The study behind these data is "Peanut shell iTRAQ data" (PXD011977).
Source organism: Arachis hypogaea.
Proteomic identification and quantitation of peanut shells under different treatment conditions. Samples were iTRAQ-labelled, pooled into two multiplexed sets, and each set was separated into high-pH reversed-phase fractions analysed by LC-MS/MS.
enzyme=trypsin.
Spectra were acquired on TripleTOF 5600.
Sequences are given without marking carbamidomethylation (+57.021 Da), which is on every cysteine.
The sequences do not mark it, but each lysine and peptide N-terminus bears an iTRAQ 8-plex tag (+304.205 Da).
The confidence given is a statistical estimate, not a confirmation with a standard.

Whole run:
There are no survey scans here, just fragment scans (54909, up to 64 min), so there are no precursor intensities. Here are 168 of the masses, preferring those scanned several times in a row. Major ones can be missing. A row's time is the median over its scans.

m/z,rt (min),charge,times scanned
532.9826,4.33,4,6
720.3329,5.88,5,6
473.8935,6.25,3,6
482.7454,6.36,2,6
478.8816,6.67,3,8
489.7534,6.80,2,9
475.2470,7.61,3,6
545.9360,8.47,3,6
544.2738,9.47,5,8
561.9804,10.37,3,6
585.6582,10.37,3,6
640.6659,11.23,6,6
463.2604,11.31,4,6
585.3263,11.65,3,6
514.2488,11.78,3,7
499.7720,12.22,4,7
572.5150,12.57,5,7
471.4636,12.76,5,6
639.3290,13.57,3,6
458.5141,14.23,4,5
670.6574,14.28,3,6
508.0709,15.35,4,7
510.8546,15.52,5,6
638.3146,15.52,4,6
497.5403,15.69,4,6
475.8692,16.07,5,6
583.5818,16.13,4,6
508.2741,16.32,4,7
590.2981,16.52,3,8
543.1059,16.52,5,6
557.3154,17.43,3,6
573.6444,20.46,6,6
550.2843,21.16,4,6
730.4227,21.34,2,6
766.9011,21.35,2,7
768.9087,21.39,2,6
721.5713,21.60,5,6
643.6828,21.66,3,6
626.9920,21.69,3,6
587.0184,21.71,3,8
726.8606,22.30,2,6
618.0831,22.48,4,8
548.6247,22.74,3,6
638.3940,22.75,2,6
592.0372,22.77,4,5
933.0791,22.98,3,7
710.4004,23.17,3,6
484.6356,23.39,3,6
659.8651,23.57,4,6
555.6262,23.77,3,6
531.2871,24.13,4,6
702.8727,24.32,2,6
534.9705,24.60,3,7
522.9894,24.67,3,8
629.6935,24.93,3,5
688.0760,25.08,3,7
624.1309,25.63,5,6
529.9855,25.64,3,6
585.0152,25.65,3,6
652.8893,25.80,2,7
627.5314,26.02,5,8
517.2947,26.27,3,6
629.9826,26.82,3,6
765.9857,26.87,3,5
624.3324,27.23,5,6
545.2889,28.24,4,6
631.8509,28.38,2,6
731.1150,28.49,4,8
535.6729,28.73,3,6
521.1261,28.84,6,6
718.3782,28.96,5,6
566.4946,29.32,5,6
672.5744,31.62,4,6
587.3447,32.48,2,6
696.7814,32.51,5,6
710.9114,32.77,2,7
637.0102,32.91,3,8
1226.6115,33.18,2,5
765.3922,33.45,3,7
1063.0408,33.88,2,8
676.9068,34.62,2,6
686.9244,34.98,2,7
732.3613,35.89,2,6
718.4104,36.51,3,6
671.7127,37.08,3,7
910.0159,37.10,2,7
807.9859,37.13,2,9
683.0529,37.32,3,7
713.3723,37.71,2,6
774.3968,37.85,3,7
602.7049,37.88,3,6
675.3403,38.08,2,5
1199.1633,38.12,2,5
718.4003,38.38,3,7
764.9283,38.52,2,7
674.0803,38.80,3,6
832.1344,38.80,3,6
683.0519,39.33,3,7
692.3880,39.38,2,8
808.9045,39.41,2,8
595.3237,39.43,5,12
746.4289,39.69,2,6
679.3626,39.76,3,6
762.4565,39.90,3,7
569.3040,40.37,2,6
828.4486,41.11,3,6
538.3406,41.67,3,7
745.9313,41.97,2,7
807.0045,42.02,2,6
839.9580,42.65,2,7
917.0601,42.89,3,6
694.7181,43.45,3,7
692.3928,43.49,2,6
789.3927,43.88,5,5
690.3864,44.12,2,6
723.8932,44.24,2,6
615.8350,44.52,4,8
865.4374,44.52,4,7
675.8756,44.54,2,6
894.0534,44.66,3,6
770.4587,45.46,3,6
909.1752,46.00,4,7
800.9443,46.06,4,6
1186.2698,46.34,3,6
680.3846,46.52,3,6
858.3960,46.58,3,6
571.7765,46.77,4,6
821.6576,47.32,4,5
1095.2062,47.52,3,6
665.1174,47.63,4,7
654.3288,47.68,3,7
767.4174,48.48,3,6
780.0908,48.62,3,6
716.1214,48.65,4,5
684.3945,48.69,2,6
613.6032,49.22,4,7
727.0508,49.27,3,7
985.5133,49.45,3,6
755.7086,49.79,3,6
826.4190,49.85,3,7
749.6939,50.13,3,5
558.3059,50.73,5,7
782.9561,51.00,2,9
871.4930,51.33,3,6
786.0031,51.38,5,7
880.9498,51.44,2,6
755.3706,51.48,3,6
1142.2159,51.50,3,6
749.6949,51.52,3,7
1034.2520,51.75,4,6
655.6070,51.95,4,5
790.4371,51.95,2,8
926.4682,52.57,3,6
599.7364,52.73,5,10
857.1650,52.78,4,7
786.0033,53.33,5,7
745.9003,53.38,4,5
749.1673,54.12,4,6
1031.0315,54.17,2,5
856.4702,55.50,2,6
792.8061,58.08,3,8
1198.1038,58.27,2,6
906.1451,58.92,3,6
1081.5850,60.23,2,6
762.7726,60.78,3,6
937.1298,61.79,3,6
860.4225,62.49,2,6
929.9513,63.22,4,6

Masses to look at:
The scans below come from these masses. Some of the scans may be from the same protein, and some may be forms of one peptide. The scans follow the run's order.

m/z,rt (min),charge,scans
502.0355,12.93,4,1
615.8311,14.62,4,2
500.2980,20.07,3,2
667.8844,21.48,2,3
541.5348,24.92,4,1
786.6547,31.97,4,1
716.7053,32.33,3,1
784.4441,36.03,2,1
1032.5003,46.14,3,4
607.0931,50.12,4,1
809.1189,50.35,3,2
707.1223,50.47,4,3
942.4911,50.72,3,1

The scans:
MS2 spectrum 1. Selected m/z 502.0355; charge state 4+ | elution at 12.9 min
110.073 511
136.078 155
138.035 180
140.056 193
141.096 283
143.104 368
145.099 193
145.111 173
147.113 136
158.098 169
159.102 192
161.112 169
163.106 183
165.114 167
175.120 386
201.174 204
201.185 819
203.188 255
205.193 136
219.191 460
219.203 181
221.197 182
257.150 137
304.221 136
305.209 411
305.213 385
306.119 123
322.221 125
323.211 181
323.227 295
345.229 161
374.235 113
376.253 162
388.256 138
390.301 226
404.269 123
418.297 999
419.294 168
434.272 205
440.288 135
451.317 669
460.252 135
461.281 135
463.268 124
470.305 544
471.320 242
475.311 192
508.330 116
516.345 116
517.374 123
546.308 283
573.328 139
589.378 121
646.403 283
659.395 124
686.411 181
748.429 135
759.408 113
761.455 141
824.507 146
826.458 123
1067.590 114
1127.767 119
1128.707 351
Suggested sequence: unknown

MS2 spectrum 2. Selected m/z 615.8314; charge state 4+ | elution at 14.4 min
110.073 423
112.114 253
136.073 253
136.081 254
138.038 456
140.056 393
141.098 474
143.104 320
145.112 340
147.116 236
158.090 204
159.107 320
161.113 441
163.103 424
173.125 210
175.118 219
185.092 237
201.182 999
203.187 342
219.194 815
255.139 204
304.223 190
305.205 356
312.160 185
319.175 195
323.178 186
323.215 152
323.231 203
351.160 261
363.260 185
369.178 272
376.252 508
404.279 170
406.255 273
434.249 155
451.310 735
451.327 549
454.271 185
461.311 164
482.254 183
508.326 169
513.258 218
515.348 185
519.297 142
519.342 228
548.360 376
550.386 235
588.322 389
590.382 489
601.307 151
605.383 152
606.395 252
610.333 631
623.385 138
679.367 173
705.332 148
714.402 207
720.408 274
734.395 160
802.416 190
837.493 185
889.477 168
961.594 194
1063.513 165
Suggested sequence: VSQGSQQGVREYASEVK - 0.90
Protein: non-specific serine/threonine protein kinase (A0A290GK82)
Peak labels: 136.073 Imm-Y, 404.279 b1, 451.327 y1, 550.386 y2, 837.493 y5

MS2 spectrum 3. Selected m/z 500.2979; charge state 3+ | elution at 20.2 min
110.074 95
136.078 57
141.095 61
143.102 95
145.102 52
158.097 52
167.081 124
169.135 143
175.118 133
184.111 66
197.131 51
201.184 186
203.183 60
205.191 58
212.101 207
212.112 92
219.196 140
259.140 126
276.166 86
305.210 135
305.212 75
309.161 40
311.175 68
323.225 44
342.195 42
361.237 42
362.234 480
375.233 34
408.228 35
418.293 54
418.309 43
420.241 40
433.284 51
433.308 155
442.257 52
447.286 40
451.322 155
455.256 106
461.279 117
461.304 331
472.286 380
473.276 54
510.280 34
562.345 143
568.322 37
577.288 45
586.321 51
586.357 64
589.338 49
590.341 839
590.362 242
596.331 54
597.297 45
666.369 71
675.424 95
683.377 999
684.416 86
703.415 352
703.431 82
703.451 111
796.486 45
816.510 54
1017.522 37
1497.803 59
Suggested sequence: GVEIIPNPVTR - 0.99
Protein: MD-2-related lipid-recognition domain-containing protein (Ahy_A02g005736, A0A445E7M7)
Peak labels: 175.118 y1, 212.101 int. PN, 259.140 y2-17, 276.166 y2, 305.212 whole tag, 342.195 y6^2+, 362.234 b1, 375.233 y3, 433.308 a2, 455.256 y4-17, 461.304 b2, 472.286 y4, 562.345 a3, 568.322 y5-18, 586.321 y5, 590.341 b3, 683.377 y6, 703.431 b4, 816.510 b5

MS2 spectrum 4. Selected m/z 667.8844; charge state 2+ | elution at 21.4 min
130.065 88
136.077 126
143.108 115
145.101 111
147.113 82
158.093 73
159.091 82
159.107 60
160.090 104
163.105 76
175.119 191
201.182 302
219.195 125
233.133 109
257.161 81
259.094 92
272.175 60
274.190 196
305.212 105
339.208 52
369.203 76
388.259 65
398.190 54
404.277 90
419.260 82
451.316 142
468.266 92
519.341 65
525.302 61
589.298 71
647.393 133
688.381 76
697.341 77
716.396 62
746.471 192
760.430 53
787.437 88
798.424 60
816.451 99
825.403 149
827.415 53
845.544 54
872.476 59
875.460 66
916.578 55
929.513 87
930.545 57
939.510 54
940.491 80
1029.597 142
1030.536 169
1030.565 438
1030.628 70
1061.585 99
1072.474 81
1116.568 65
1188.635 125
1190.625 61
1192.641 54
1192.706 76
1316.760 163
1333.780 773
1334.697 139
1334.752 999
Suggested sequence: TIQVWEVR - 0.99
Protein: Thioesterase domain-containing protein (Ahy_B04g073243, A0A444ZQ12)
Peak labels: 158.093 y1-17, 159.091 Imm-W, 175.119 y1, 257.161 y2-17, 274.190 y2, 305.212 whole tag, 519.341 b2, 589.298 y4, 647.393 b3, 688.381 y5, 746.471 b4, 798.424 y6-18, 816.451 y6, 929.513 y7, 1061.585 b6

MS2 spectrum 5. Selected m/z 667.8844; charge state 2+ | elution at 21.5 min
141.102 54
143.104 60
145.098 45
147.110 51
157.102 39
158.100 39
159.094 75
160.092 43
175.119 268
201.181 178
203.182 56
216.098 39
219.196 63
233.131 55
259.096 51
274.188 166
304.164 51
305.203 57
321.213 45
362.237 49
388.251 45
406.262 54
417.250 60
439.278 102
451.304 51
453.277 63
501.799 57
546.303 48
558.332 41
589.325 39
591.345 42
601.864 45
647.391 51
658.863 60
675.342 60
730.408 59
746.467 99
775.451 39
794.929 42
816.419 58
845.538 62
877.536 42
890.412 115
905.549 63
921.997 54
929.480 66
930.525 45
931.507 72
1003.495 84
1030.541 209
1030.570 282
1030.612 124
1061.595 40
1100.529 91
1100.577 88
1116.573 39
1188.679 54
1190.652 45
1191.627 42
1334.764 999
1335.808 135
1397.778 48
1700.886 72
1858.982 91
The same precursor as scan 4 and at about the same time. Shared peaks include that scan's b4, b6, y1 and y2.
Suggested sequence: TIQVWEVR - 0.90
Protein: Thioesterase domain-containing protein (Ahy_B04g073243, A0A444ZQ12)
Peak labels: 159.094 Imm-W, 175.119 y1, 274.188 y2, 406.262 b1, 746.467 b4, 1061.595 b6

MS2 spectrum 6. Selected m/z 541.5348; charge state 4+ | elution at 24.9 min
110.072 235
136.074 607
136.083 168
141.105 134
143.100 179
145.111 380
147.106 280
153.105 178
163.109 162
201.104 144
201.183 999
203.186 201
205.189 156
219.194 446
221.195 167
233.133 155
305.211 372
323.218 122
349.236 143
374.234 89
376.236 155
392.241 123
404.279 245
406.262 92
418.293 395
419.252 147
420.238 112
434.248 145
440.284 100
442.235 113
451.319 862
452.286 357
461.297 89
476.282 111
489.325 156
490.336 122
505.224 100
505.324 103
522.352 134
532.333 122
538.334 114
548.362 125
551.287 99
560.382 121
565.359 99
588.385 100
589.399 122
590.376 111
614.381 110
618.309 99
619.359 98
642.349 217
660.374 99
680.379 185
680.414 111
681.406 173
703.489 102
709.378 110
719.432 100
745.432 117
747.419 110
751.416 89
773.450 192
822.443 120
Suggested sequence: NGPSLMPGGSFEAYK - 0.90
Protein: 6-phosphogluconate dehydrogenase, decarboxylating (Ahy_A10g047332, A0A445B2A8)
Peak labels: 136.074 Imm-Y, 305.211 whole tag, 419.252 b1, 451.319 y1, 476.282 b2, 614.381 y2, 642.349 b4-18, 660.374 b4, 773.450 b5

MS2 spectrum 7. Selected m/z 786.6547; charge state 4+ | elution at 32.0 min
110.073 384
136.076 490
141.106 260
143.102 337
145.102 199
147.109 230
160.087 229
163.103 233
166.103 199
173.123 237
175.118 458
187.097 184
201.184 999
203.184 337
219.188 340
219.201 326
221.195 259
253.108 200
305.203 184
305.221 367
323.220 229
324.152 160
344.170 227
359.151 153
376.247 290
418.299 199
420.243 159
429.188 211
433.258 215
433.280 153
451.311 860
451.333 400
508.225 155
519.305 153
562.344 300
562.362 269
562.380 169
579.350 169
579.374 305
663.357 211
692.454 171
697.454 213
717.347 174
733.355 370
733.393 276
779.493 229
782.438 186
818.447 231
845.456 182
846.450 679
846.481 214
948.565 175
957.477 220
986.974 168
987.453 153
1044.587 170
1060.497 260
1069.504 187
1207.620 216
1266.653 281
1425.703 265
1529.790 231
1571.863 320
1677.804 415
Suggested sequence: QEGNLPVYGYHDPESFVQSIQK - 0.90
Protein: 6-phosphogluconate dehydrogenase, decarboxylating (Ahy_A10g047332, A0A445B2A8)
Peak labels: 110.073 Imm-H, 136.076 Imm-Y, 451.311 y1, 562.344 y2-17, 579.374 y2, 692.454 y3, 779.493 y4, 846.450 b5, 986.974 b15-18^2+, 987.453 b15-17^2+, 1060.497 b16-18^2+, 1069.504 b16^2+, 1425.703 b10, 1677.804 b12

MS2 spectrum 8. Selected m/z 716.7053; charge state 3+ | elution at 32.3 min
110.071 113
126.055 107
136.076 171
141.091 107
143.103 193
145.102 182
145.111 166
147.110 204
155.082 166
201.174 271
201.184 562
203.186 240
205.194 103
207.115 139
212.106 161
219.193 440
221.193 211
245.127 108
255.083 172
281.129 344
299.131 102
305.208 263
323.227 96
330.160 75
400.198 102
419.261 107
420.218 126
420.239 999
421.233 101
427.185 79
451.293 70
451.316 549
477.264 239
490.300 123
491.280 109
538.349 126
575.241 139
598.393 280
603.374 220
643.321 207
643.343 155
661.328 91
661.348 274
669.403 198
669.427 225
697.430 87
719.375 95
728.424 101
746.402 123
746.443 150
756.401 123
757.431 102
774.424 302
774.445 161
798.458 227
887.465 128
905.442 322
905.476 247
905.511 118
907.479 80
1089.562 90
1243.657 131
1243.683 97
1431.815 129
Suggested sequence: N[Deamidated]GPSLMPGGSFEAFK - 0.99
Protein: a variant or close relative of 6-phosphogluconate dehydrogenase, decarboxylating (Ahy_A10g047332, A0A445B2A8)
Peak labels: 420.239 b1, 451.316 y1, 477.264 b2, 598.393 y2, 643.343 b4-18, 661.348 b4, 669.427 y3, 774.424 b5, 798.458 y4, 887.465 b6-18, 905.476 b6, 1243.657 y9

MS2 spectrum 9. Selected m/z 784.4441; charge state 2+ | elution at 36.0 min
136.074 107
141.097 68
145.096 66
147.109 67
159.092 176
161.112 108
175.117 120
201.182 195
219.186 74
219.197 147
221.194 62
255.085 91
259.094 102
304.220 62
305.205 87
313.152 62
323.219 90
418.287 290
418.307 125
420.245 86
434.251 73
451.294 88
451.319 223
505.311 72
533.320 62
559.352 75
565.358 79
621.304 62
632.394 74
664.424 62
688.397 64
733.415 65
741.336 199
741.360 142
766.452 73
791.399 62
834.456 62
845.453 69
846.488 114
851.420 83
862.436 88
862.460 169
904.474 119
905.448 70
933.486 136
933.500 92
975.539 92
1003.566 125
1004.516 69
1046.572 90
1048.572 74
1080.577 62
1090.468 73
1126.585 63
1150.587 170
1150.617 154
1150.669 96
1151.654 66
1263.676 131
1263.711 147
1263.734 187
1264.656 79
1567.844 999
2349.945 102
Suggested sequence: LFVSEEALISR - 0.90
Protein: Uncharacterized protein (Ahy_B06g085142, A0A444YTM4)
Peak labels: 175.117 y1, 418.287 b1, 559.352 y5, 565.358 b2, 664.424 b3, 688.397 y6, 904.474 y8, 1080.577 b7, 1150.617 y10

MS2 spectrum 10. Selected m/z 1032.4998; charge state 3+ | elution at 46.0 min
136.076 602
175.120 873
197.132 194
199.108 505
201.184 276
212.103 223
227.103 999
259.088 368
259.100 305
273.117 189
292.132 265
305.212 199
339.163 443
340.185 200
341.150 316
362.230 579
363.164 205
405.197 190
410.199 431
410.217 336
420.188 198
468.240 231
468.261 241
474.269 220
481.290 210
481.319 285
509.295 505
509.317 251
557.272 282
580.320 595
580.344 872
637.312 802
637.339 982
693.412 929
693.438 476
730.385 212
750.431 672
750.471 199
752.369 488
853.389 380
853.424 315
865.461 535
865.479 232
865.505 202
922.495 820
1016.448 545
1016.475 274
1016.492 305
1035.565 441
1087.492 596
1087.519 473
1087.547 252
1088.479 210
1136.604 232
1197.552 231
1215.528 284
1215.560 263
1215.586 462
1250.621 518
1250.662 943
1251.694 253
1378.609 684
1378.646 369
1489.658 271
Suggested sequence: GFAIGN[Deamidated]GLTNPEIQYQAYTDYALDR - 0.99
Protein: Carboxypeptidase (Ahy_B08g094020, A0A444Y7W6)
Peak labels: 136.076 Imm-Y, 175.120 y1, 199.108 int. PE-28, 212.103 int. NP, 227.103 int. PE, 273.117 y2-17, 305.212 whole tag, 340.185 int. PEI, 362.230 b1, 363.164 int. YQA, 420.188 int. QYQ, 468.240 int. PEIQ, 474.269 y4, 509.295 b2, 580.344 b3, 637.339 y5, 693.412 b4, 750.431 b5, 752.369 y6, 853.389 y7, 865.479 b6, 922.495 b7, 1016.475 y8, 1035.565 b8, 1087.492 y9, 1087.519 y18^2+, 1136.604 b9, 1197.552 y10-18, 1215.560 y10, 1250.662 b10, 1378.646 y11, 1489.658 y12-17

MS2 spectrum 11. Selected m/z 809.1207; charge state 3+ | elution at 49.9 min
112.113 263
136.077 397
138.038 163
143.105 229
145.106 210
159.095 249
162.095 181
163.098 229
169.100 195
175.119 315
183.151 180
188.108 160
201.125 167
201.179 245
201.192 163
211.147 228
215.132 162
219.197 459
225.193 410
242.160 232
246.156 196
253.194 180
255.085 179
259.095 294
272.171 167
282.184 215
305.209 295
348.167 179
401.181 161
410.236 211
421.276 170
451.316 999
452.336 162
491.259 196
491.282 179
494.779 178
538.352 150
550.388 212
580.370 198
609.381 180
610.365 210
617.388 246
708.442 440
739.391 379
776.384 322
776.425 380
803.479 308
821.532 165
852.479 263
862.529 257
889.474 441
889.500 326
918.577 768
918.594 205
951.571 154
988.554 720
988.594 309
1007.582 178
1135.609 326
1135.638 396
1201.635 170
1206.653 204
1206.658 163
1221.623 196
Suggested sequence: ADLGDLVFAEATPIVTGK - 0.99
Protein: Thioesterase domain-containing protein (Ahy_B04g073243, A0A444ZQ12)
Peak labels: 246.156 y2-17^2+, 305.209 whole tag, 451.316 y1, 491.282 b2, 609.381 y3, 610.365 y9^2+, 708.442 y4, 821.532 y5, 889.500 b6, 918.594 y6, 988.554 b7, 1135.638 b8, 1206.658 b9

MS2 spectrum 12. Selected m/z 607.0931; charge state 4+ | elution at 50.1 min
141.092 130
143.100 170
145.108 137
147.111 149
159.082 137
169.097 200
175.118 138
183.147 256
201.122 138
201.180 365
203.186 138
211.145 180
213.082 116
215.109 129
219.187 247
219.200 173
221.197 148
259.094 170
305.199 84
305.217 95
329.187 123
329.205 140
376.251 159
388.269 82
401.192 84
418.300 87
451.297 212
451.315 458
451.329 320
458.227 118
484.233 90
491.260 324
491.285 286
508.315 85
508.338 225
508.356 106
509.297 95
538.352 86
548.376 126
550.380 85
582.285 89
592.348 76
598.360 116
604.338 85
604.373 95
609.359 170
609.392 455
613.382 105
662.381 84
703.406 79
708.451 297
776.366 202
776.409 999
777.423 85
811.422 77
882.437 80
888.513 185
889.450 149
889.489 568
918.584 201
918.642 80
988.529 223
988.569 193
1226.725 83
Same neutral mass as scan 11, at another charge and at about the same time. The peaks in common include scan 11's b2, b6, b7, y1, y3, y4 and y6.
Suggested sequence: ADLGDLVFAEATPIVTGK - 0.99
Protein: Thioesterase domain-containing protein (Ahy_B04g073243, A0A444ZQ12)
Peak labels: 305.199 y3^2+, 376.251 b1, 451.315 y1, 491.285 b2, 508.338 y2, 609.392 y3, 708.451 y4, 776.409 b5, 889.489 b6, 918.584 y6, 988.569 b7

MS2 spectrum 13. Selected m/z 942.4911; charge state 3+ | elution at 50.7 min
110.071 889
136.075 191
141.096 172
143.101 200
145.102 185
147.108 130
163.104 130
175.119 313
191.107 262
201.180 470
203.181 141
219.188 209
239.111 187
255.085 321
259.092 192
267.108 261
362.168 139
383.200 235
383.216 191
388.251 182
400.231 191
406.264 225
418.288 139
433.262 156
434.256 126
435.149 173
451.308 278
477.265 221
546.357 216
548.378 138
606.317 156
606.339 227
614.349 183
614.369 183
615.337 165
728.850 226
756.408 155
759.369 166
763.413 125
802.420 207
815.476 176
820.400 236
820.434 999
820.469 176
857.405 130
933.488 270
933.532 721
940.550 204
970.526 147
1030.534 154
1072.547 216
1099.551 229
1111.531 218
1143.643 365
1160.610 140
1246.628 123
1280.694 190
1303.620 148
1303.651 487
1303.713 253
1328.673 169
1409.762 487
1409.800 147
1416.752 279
Suggested sequence: TAEVDLPLHEIGFELQDLTPQR - 0.99
Protein: Thioesterase domain-containing protein (Ahy_B04g073243, A0A444ZQ12)
Peak labels: 110.071 Imm-H, 175.119 y1, 267.108 int. HE, 383.200 y3-17, 400.231 y3, 406.264 b1, 477.265 y8-17^2+, 606.339 b3, 614.369 y5, 802.420 b5-18, 820.434 b5, 933.532 b6, 970.526 y8, 1143.643 b8, 1246.628 y10, 1280.694 b9, 1303.651 y11, 1409.762 b10, 1416.752 y12

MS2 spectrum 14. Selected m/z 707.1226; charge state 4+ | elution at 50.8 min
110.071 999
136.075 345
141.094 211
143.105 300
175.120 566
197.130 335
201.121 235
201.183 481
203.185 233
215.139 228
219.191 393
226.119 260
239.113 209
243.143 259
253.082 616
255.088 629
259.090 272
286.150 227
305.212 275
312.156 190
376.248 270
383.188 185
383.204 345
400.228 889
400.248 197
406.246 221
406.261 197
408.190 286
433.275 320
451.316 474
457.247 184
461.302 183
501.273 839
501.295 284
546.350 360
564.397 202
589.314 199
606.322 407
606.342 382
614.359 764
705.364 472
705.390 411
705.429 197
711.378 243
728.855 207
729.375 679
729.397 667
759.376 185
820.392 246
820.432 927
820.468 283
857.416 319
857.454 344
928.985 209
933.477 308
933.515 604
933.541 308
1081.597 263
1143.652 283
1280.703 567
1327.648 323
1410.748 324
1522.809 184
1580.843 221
Same neutral mass as scan 13, in a different charge state and at about the same time. Shared peaks include scan 13's b3, b5, b6, b8, b9, y1, y3 and y5.
Suggested sequence: TAEVDLPLHEIGFELQDLTPQR - 0.99
Protein: Thioesterase domain-containing protein (Ahy_B04g073243, A0A444ZQ12)
Peak labels: 110.071 Imm-H, 175.120 y1, 286.150 y2-17, 305.212 whole tag, 383.204 y3-17, 400.228 y3, 406.261 b1, 501.273 y4, 606.342 b3, 614.359 y5, 705.390 b10^2+, 711.378 y6-18, 729.397 y6, 820.432 b5, 857.454 y7, 933.515 b6, 1143.652 b8, 1280.703 b9

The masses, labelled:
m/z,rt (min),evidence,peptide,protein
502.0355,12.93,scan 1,unlabelled,-
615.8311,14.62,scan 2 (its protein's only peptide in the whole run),VSQGSQQGVREYASEVK,non-specific serine/threonine protein kinase (A0A290GK82) (rests on one peptide)
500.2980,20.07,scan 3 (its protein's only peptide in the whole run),GVEIIPNPVTR,MD-2-related lipid-recognition domain-containing protein (A0A445E7M7) (rests on one peptide)
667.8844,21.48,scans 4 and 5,TIQVWEVR,Thioesterase domain-containing protein (A0A444ZQ12)
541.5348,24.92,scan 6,NGPSLMPGGSFEAYK,"6-phosphogluconate dehydrogenase, decarboxylating (A0A445B2A8)"
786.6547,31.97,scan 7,QEGNLPVYGYHDPESFVQSIQK,"6-phosphogluconate dehydrogenase, decarboxylating (A0A445B2A8)"
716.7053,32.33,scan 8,N[Deamidated]GPSLMPGGSFEAFK,"a variant or close relative of 6-phosphogluconate dehydrogenase, decarboxylating (A0A445B2A8)"
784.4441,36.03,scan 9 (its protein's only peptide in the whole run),LFVSEEALISR,Uncharacterized protein (A0A444YTM4) (rests on one peptide)
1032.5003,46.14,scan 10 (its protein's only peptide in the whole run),GFAIGN[Deamidated]GLTNPEIQYQAYTDYALDR,Carboxypeptidase (A0A444Y7W6) (rests on one peptide)
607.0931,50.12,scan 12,ADLGDLVFAEATPIVTGK,Thioesterase domain-containing protein (A0A444ZQ12)
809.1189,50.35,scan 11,ADLGDLVFAEATPIVTGK,Thioesterase domain-containing protein (A0A444ZQ12)
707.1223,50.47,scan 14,TAEVDLPLHEIGFELQDLTPQR,Thioesterase domain-containing protein (A0A444ZQ12)
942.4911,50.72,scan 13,TAEVDLPLHEIGFELQDLTPQR,Thioesterase domain-containing protein (A0A444ZQ12)

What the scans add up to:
- Scans 4, 5, 11, 12, 13 and 14: 3 peptides of Thioesterase domain-containing protein (Ahy_B04g073243, A0A444ZQ12). These scans cover residues 16-37 and 94-119 of its 164 residues.
- Scans 6, 7 and 8: 3 peptides of 6-phosphogluconate dehydrogenase, decarboxylating (Ahy_A10g047332, A0A445B2A8) or of its close relatives.